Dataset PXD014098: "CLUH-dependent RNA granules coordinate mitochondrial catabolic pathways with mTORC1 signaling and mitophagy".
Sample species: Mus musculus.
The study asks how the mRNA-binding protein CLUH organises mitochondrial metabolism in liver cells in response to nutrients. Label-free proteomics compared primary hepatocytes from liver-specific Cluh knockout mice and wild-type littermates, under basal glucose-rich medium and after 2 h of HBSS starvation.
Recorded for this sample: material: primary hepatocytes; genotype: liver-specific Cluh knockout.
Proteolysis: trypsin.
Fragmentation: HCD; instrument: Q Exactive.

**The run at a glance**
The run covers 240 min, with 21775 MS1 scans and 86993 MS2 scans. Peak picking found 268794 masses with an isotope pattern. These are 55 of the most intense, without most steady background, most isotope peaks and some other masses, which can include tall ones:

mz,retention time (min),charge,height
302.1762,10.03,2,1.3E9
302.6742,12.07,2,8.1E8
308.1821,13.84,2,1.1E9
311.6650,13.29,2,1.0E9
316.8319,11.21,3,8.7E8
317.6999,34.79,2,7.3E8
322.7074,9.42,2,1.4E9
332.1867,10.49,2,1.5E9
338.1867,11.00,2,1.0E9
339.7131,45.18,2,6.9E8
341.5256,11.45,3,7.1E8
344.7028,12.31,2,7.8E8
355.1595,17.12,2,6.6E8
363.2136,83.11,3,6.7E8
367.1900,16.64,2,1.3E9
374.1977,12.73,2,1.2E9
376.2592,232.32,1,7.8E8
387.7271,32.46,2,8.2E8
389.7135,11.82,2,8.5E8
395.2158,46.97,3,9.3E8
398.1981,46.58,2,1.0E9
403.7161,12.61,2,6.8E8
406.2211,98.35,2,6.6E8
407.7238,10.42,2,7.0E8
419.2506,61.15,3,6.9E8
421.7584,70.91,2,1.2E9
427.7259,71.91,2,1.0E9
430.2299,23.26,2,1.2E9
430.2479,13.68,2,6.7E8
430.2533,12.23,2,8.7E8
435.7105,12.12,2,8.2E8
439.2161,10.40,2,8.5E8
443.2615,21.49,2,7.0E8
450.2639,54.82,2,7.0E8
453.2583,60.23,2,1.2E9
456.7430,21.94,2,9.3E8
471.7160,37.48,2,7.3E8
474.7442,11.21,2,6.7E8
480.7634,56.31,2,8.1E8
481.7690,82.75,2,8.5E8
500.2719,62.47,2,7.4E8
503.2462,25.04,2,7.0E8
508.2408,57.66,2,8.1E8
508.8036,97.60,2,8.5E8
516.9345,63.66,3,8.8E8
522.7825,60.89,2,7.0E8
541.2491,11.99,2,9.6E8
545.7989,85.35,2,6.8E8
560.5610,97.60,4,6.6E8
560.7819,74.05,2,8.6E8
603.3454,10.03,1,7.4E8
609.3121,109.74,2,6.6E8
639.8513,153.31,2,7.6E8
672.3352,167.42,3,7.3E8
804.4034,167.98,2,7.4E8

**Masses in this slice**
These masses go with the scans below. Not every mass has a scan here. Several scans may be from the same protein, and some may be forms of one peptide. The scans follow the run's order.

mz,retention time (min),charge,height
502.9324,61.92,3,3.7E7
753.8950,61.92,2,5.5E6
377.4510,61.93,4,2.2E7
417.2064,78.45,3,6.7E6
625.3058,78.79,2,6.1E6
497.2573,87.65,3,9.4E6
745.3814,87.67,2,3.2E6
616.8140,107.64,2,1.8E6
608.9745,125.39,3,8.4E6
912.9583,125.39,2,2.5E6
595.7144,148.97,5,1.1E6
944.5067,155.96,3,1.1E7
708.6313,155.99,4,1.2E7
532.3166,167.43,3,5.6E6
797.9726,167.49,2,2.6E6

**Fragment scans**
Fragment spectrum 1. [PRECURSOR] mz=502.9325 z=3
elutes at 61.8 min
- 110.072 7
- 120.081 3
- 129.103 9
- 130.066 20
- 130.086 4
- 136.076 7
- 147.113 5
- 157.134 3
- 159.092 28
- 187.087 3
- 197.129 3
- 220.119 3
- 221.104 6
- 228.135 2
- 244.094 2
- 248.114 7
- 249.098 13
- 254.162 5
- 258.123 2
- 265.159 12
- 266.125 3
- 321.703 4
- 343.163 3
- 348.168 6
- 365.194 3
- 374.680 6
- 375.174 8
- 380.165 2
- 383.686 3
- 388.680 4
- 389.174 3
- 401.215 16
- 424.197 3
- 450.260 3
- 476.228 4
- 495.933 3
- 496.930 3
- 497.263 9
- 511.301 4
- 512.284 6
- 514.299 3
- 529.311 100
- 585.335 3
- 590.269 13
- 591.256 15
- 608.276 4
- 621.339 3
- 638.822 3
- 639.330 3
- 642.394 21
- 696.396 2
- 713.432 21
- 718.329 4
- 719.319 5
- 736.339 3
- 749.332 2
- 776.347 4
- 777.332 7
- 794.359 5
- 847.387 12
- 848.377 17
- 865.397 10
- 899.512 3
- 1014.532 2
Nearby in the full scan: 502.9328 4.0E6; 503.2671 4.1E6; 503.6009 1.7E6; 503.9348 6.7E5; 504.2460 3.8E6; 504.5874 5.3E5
What it could be:
* QHVQDWAIPREK | 0.99
From: L-gulonolactone oxidase (Gulo, P58710)
Marked peaks:
imm(H): 110.072
y1-H2O: 129.103
y1-NH3: 130.086
y1: 147.113
imm(W): 159.092
internal-VQ: 228.135
internal-QD: 244.094
b2-H2O: 248.114
b2-NH3: 249.098
internal-PR: 254.162
internal-WA: 258.123
y4(2+): 265.159
b2: 266.125
y5(2+): 321.703
internal-VQD: 343.163
b3-NH3: 348.168
b3: 365.194
b6-H2O(2+): 388.680
b6-NH3(2+): 389.174
b7-H2O(2+): 424.197
y7(2+): 450.260
b4-NH3: 476.228
p-H2O(3+): 496.930
p-NH3(3+): 497.263
y4-H2O: 511.301
y4-NH3: 512.284
y4: 529.311
b5-H2O: 590.269
b5-NH3: 591.256
b5: 608.276
y10(2+): 621.339
y5: 642.394
y6: 713.432
b6-H2O: 776.347
b6-NH3: 777.332
b6: 794.359
b7-H2O: 847.387
b7-NH3: 848.377
b7: 865.397
y7: 899.512
y8: 1014.532

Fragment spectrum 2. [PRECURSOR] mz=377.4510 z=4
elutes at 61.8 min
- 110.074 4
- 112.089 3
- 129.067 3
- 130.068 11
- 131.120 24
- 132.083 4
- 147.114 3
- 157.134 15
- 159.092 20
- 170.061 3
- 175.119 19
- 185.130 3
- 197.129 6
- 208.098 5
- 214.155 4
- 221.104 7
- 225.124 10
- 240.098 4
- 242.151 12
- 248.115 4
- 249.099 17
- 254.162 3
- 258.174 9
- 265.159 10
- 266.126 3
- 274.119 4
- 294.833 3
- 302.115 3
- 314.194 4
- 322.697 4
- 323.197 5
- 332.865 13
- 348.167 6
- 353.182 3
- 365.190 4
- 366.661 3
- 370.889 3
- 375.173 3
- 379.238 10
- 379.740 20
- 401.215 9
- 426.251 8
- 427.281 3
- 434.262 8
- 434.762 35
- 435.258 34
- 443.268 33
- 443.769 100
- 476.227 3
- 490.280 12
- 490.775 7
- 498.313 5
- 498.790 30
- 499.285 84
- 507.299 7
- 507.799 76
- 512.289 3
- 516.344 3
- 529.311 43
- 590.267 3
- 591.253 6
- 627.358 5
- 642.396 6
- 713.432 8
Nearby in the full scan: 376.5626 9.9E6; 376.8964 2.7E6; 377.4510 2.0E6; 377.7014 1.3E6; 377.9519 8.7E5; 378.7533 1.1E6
The same neutral mass as scan 1, at another charge and at about the same time. Recurring here: scan 1's b2, b3, y1, y4, y4(2+), y5 and y6.
What it could be:
* QHVQDWAIPREK | 0.99
From: L-gulonolactone oxidase (Gulo, P58710)
Marked peaks:
imm(H): 110.074
y2-NH3(2+): 130.068
y1: 147.114
imm(W): 159.092
b2-H2O: 248.115
b2-NH3: 249.099
y4(2+): 265.159
b2: 266.126
b3-NH3: 348.167
b3: 365.190
b4-NH3: 476.227
y4-NH3: 512.289
y4: 529.311
b5-H2O: 590.267
b5-NH3: 591.253
y5: 642.396
y6: 713.432

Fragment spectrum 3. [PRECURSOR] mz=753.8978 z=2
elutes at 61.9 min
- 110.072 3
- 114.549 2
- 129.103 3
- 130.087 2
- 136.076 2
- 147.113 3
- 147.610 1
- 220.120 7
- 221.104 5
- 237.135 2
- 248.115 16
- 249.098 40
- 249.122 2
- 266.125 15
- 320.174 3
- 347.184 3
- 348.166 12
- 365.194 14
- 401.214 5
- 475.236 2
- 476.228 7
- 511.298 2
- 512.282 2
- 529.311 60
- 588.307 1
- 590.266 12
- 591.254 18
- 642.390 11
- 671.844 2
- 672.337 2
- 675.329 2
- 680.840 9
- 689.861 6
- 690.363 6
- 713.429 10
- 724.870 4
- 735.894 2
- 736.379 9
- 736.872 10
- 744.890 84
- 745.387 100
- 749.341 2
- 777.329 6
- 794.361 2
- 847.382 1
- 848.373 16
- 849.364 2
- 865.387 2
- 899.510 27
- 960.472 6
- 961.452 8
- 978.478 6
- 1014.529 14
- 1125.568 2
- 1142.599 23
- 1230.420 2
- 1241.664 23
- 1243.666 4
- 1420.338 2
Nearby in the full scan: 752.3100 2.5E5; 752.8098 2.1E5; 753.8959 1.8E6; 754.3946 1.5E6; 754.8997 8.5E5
The same neutral mass as scan 1, in a different charge state and at about the same time. Shared peaks include scan 1's b6, b7, y1, y4, y5, y6, y7 and y8.
What it could be:
* QHVQDWAIPREK | 0.99
From: L-gulonolactone oxidase (Gulo, P58710)
Marked peaks:
imm(H): 110.072
y1-H2O: 129.103
y1-NH3: 130.087
y1: 147.113
internal-HV: 237.135
b2-H2O: 248.115
b2-NH3: 249.098
b2: 266.125
b3-H2O: 347.184
b3-NH3: 348.166
b3: 365.194
b4-H2O: 475.236
b4-NH3: 476.228
y4-H2O: 511.298
y4-NH3: 512.282
y4: 529.311
b5-H2O: 590.266
b5-NH3: 591.254
y5: 642.390
b11-H2O(2+): 671.844
b11-NH3(2+): 672.337
b11(2+): 680.840
y11(2+): 689.861
y11(2+) M+1: 690.363
y6: 713.429
p-H2O(2+): 744.890
p-NH3(2+): 745.387
b6-NH3: 777.329
b6: 794.361
b7-H2O: 847.382
b7-NH3: 848.373
b7: 865.387
y7: 899.510
b8-H2O: 960.472
b8-NH3: 961.452
b8: 978.478
y8: 1014.529
y9-NH3: 1125.568
y9: 1142.599
y10: 1241.664

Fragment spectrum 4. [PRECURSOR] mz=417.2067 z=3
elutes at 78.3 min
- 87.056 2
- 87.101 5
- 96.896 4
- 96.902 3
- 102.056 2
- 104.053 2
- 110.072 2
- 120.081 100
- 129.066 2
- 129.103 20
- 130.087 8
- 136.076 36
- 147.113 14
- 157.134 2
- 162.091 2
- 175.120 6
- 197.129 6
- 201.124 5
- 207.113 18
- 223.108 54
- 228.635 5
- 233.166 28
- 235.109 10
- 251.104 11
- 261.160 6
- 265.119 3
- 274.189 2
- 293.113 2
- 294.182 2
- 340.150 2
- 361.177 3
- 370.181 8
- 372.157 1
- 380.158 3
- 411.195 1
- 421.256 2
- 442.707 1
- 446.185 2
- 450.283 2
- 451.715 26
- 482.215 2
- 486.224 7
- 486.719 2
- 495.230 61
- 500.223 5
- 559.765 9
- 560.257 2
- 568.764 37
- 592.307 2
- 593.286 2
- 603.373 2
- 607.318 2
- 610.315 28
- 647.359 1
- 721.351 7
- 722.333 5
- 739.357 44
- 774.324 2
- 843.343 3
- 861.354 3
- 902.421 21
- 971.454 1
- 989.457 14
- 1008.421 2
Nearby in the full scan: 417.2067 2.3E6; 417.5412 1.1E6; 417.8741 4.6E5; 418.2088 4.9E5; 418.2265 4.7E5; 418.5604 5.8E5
What it could be:
* IFSYEC[Carbamidomethyl]RFK | 0.99
From: L-gulonolactone oxidase (Gulo, P58710)
Marked peaks:
imm(E): 102.056
imm(F): 120.081
y1-H2O: 129.103
y1-NH3: 130.087
imm(Y): 136.076
y1: 147.113
internal-FS-CO: 207.113
internal-SY-CO: 223.108
a2: 233.166
internal-FS: 235.109
internal-SY: 251.104
b2: 261.160
internal-YE-CO: 265.119
internal-YE: 293.113
y2: 294.182
y5-H2O(2+): 361.177
y5(2+): 370.181
y6-H2O(2+): 442.707
internal-EC[Carbamidomethyl]R: 446.185
y3: 450.283
y6(2+): 451.715
y7-H2O(2+): 486.224
y7-NH3(2+): 486.719
y7(2+): 495.230
y8-H2O(2+): 559.765
y8-NH3(2+): 560.257
y8(2+): 568.764
y4-H2O: 592.307
y4-NH3: 593.286
y4: 610.315
y5-H2O: 721.351
y5-NH3: 722.333
y5: 739.357
y6: 902.421
y7: 989.457

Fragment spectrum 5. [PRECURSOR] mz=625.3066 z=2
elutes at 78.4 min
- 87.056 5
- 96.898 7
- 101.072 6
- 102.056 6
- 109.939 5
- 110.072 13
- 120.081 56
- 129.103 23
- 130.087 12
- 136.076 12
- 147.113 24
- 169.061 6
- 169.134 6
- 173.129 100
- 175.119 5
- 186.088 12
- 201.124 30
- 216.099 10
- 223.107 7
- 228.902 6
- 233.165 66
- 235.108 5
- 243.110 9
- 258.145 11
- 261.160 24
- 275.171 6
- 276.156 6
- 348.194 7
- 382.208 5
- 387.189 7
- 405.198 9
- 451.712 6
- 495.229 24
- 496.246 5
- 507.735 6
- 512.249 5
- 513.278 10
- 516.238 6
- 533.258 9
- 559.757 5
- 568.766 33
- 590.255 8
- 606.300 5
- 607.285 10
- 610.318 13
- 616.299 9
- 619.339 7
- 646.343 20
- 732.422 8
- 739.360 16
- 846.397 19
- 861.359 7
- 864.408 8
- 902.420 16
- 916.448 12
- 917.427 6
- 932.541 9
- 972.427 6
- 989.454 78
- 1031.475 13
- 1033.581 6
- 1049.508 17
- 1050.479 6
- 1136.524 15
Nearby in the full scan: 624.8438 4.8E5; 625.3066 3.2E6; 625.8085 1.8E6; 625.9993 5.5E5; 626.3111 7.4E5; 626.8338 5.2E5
The same neutral mass as scan 4, in a different charge state and at about the same time. Recurring here: that scan's y1, y4, y5, y6, y6(2+), y7, y7(2+) and y8(2+).
What it could be:
* IFSYEC[Carbamidomethyl]RFK | 0.99
From: L-gulonolactone oxidase (Gulo, P58710)
Marked peaks:
imm(E): 102.056
imm(F): 120.081
y1-H2O: 129.103
y1-NH3: 130.087
imm(Y): 136.076
y1: 147.113
a2: 233.165
internal-FS: 235.108
b2: 261.160
b3: 348.194
y6(2+): 451.712
y7(2+): 495.229
y8-H2O(2+): 559.757
y8(2+): 568.766
y4: 610.318
p-H2O(2+): 616.299
y5: 739.360
y6: 902.420
y7-NH3: 972.427
y7: 989.454
y8: 1136.524

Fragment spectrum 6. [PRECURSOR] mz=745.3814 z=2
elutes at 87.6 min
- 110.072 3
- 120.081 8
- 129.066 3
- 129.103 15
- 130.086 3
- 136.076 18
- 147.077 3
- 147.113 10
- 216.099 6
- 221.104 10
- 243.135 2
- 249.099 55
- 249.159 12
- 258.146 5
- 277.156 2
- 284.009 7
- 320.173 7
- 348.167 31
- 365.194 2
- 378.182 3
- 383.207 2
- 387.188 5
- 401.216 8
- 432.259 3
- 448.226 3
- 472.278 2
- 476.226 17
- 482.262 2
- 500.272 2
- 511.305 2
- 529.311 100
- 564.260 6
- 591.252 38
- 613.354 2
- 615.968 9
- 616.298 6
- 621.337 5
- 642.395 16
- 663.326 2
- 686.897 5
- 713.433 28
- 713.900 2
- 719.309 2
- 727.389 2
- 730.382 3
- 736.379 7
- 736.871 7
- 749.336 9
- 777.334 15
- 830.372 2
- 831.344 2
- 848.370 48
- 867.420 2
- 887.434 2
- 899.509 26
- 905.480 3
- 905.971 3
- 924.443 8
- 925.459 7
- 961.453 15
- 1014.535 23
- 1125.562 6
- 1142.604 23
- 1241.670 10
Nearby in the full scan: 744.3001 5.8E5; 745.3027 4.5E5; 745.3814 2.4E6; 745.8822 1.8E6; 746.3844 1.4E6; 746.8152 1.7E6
Against scan 2, this peptide measures about 17.03 Da lighter. Shared peaks include that scan's y1, y4, y5 and y6. Shifted by that mass: scan 2's b2 to 249.099, b3 to 348.167.
What it could be:
* [Gln->pyro-Glu]-QHVQDWAIPREK | 0.99
From: L-gulonolactone oxidase (Gulo, P58710)
Marked peaks:
imm(H): 110.072
y1-H2O: 129.103
y1-NH3: 130.086
y1: 147.113
a2: 221.104
b2: 249.099
y2-H2O: 258.146
a3: 320.173
b3: 348.167
internal-HVQ: 365.194
internal-PRE: 383.207
y3: 432.259
b4: 476.226
y4-H2O: 511.305
y4: 529.311
b5: 591.252
y10(2+): 621.337
y5: 642.395
b11-H2O(2+): 663.326
y6: 713.433
p-H2O(2+): 736.379
p-NH3(2+): 736.871
a6: 749.336
b6: 777.334
b7-NH3: 831.344
b7: 848.370
y7: 899.509
b8: 961.453
y8: 1014.535
y9-NH3: 1125.562
y9: 1142.604
y10: 1241.670

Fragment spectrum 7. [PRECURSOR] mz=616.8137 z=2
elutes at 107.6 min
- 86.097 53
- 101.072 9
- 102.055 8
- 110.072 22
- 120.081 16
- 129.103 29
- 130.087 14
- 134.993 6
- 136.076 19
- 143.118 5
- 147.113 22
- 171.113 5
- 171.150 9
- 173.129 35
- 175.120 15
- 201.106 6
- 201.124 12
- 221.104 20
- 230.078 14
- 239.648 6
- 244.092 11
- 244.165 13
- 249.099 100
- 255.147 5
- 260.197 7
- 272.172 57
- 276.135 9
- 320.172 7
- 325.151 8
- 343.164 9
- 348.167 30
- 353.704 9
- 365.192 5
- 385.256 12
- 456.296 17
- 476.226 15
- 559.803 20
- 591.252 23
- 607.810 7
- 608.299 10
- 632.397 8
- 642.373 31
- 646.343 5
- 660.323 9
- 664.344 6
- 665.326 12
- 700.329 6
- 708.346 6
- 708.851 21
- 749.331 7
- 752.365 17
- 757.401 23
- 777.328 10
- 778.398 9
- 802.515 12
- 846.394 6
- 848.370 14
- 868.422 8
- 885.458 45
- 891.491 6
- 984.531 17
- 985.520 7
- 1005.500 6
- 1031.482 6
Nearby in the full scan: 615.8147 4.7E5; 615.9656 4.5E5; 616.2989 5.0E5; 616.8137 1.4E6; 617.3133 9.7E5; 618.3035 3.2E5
Against scan 6, the neutral mass is about 257.14 Da lighter. Recurring here: scan 6's b2, b3, b4, b5, b6 and b7. Moved by the same mass: scan 6's y3 to 175.120 (y1 here), y4 to 272.172 (y2 here), y5 to 385.256 (y3 here), y6 to 456.296 (y4 here), y7 to 642.373 (y5 here).
What it could be:
* [Gln->pyro-Glu]-QHVQDWAIPR | 0.99
From: L-gulonolactone oxidase (Gulo, P58710)
Marked peaks:
imm(L/I): 86.097
imm(Q): 101.072
imm(H): 110.072
y1: 175.120
a2: 221.104
internal-QD: 244.092
b2: 249.099
y2-NH3: 255.147
y2: 272.172
a3: 320.172
internal-VQD: 343.164
b3: 348.167
internal-HVQ: 365.192
y3: 385.256
y4: 456.296
b4: 476.226
b5: 591.252
p-H2O(2+): 607.810
p-NH3(2+): 608.299
y5: 642.373
y6: 757.401
b6: 777.328
b7: 848.370
y7: 885.458
y8: 984.531

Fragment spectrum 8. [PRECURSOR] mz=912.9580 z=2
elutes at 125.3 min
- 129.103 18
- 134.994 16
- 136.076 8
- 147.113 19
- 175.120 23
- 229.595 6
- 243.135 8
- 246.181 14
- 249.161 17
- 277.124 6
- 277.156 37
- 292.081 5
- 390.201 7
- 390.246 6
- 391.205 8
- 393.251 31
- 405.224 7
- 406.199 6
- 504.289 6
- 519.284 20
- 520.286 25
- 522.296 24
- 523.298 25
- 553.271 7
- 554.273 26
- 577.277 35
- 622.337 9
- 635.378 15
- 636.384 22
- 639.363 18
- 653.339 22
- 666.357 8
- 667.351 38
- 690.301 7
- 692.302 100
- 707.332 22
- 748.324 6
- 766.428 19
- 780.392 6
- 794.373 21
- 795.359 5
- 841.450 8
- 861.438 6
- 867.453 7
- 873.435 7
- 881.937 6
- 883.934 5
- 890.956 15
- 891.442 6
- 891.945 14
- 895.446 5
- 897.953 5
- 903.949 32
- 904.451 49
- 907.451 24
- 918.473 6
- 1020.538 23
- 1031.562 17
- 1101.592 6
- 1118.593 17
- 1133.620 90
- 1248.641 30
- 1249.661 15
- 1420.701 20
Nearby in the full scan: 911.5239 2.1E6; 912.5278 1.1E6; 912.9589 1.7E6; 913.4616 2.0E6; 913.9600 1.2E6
What it could be:
* FTRGDDILLSPC[Carbamidomethyl]FQR | 0.99
From: L-gulonolactone oxidase (Gulo, P58710)
Marked peaks:
y1: 175.120
b3: 405.224
b5: 577.277
y5-NH3: 690.301
b6: 692.302
y5: 707.332
y13-NH3(2+): 780.392
y6: 794.373
p-H2O(2+): 903.949
p-NH3(2+): 904.451
y7: 907.451
b8: 918.473
y8: 1020.538
b9: 1031.562
b10: 1118.593
y9: 1133.620
y10: 1248.641
y12: 1420.701

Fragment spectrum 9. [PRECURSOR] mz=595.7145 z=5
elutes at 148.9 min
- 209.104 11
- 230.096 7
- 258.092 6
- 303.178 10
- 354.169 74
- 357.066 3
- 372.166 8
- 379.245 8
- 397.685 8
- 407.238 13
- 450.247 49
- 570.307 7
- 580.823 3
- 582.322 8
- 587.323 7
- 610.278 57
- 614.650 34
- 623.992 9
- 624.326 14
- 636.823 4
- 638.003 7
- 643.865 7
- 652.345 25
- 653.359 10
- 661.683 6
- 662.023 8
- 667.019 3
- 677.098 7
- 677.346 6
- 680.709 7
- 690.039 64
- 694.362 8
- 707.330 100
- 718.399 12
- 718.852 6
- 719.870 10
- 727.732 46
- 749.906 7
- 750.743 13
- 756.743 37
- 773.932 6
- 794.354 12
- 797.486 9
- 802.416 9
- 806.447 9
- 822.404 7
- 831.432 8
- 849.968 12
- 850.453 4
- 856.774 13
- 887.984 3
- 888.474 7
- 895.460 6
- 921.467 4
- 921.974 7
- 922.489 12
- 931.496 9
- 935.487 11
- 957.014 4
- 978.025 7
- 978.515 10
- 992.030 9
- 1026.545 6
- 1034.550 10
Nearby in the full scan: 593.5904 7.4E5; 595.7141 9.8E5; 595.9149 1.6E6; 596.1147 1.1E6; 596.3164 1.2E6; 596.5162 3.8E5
What it could be:
* VVAHYPVEVRFTRGDDILLSPC[Carbamidomethyl]FQR | 0.99
From: L-gulonolactone oxidase (Gulo, P58710)
Marked peaks:
internal-AH: 209.104
internal-PC[Carbamidomethyl]-CO: 230.096
internal-PC[Carbamidomethyl]: 258.092
y2: 303.178
y5(2+): 354.169
internal-AHY: 372.166
a4: 379.245
y6(2+): 397.685
b4: 407.238
y3: 450.247
b5: 570.307
y4: 610.278
b16(3+): 614.650
b17(3+): 652.345
b18(3+): 690.039
y5: 707.330
b19(3+): 727.732
b20(3+): 756.743
y6: 794.354
y20(3+): 802.416
b14(2+): 806.447
y21(3+): 856.774
b8: 895.460
b16(2+): 921.467
b16(2+) M+1: 921.974
b18(2+): 1034.550

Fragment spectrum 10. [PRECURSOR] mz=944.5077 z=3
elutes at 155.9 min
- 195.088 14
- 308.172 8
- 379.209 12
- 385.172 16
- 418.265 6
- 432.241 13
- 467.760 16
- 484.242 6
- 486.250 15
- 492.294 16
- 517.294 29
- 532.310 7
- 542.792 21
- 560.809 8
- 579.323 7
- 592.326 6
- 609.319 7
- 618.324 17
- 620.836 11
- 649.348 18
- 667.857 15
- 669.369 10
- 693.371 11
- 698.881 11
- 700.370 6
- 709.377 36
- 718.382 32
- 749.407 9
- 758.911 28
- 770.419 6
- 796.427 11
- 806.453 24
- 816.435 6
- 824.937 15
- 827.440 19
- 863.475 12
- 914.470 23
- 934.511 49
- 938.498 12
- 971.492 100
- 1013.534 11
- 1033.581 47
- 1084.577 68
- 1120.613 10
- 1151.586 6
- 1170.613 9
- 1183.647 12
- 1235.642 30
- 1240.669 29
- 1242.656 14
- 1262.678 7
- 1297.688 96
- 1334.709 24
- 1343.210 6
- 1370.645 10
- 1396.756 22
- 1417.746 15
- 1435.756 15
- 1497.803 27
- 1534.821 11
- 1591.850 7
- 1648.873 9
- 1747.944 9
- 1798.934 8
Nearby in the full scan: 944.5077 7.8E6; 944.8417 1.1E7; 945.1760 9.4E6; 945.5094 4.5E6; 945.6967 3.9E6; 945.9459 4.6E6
What it could be:
* HGLALSNLGAVSDVTVGGVIGSGTHNTGIK | 0.99
From: L-gulonolactone oxidase (Gulo, P58710)
Marked peaks:
b2: 195.088
b3: 308.172
b4: 379.209
y4: 418.265
b9(2+): 432.241
b10(2+): 467.760
y10(2+): 486.250
b5: 492.294
b11(2+): 517.294
y5: 532.310
y11(2+): 542.792
b12(2+): 560.809
b6: 579.323
y12(2+): 592.326
b13-H2O(2+): 609.319
b13(2+): 618.324
y13(2+): 620.836
y14(2+): 649.348
b14(2+): 667.857
y6: 669.369
b7: 693.371
y15(2+): 698.881
b15-H2O(2+): 709.377
b15(2+): 718.382
y16(2+): 749.407
b16-H2O(2+): 758.911
y7: 770.419
b17(2+): 796.427
b8: 806.453
b18(2+): 824.937
y8: 827.440
b9: 863.475
y9: 914.470
b10: 934.511
p-H2O(3+): 938.498
y10: 971.492
y22(2+): 1013.534
b11: 1033.581
y11: 1084.577
b12: 1120.613
y25(2+): 1170.613
y12: 1183.647
b13: 1235.642
y13: 1240.669
y27(2+): 1262.678
y14: 1297.688
b14: 1334.709
b29(2+): 1343.210
y15: 1396.756
b15-H2O: 1417.746
b15: 1435.756
y16: 1497.803
b16: 1534.821
b17: 1591.850
b18: 1648.873
b19: 1747.944
y19: 1798.934

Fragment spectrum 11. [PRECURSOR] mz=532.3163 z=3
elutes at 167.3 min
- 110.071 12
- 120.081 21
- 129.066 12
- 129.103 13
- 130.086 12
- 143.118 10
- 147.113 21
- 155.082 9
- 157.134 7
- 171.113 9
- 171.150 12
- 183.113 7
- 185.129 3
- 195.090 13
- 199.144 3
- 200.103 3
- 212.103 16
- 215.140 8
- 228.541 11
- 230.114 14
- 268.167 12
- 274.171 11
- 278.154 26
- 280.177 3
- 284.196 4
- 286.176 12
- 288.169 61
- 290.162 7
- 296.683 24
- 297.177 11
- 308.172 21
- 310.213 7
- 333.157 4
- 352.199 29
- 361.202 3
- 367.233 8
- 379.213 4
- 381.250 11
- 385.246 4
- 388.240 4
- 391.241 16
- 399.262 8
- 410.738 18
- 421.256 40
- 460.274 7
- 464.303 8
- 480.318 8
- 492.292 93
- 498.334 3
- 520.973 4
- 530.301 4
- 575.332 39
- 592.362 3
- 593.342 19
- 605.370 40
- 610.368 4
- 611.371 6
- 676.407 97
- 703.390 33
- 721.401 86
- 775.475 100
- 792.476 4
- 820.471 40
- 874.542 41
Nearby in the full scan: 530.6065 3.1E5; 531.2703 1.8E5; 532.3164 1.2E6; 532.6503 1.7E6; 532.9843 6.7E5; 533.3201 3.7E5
What it could be:
* HGILATQVVALTLMK | 0.99
From: L-gulonolactone oxidase (Gulo, P58710)
Marked peaks:
imm(H): 110.071
y1-H2O: 129.103
y1-NH3: 130.086
internal-GI-CO: 143.118
y1: 147.113
internal-LA-CO: 157.134
internal-GI: 171.113
internal-VV-CO: 171.150
internal-LA: 185.129
b2: 195.090
internal-VV: 199.144
internal-TQ-H2O: 212.103
internal-LT: 215.140
internal-TQ: 230.114
internal-LAT-H2O: 268.167
y2: 278.154
a3: 280.177
internal-GIL: 284.196
internal-LAT: 286.176
b6-H2O(2+): 288.169
b3-H2O: 290.162
b6(2+): 297.177
b3: 308.172
b7-H2O(2+): 352.199
b7(2+): 361.202
internal-VALT: 385.246
y7(2+): 388.240
y3: 391.241
internal-ILAT: 399.262
b8(2+): 410.738
b4: 421.256
b9(2+): 460.274
b5: 492.292
b6-H2O: 575.332
b6: 593.342
y5: 605.370
y6: 676.407
b7-H2O: 703.390
b7: 721.401
y7: 775.475
a8: 792.476
b8: 820.471
y8: 874.542

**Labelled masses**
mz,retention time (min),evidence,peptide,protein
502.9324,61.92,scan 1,QHVQDWAIPREK,Gulo
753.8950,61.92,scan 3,QHVQDWAIPREK,Gulo
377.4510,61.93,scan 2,QHVQDWAIPREK,Gulo
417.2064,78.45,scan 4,IFSYEC[Carbamidomethyl]RFK,Gulo
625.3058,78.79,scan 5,IFSYEC[Carbamidomethyl]RFK,Gulo
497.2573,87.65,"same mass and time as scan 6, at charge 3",[Gln->pyro-Glu]-QHVQDWAIPREK,Gulo
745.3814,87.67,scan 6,[Gln->pyro-Glu]-QHVQDWAIPREK,Gulo
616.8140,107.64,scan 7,[Gln->pyro-Glu]-QHVQDWAIPR,Gulo
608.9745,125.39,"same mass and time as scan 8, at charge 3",FTRGDDILLSPC[Carbamidomethyl]FQR,Gulo
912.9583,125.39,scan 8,FTRGDDILLSPC[Carbamidomethyl]FQR,Gulo
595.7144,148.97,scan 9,VVAHYPVEVRFTRGDDILLSPC[Carbamidomethyl]FQR,Gulo
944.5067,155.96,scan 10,HGLALSNLGAVSDVTVGGVIGSGTHNTGIK,Gulo
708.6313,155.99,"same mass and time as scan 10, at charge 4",HGLALSNLGAVSDVTVGGVIGSGTHNTGIK,Gulo
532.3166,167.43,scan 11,HGILATQVVALTLMK,Gulo
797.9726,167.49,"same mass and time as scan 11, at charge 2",HGILATQVVALTLMK,Gulo

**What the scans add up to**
- Scans 1, 2, 3, 4, 5, 6, 7, 8, 9, 10 and 11: 7 peptides of L-gulonolactone oxidase (Gulo, P58710). These scans cover residues 103-147, 295-315 and 333-357 of its 440 residues.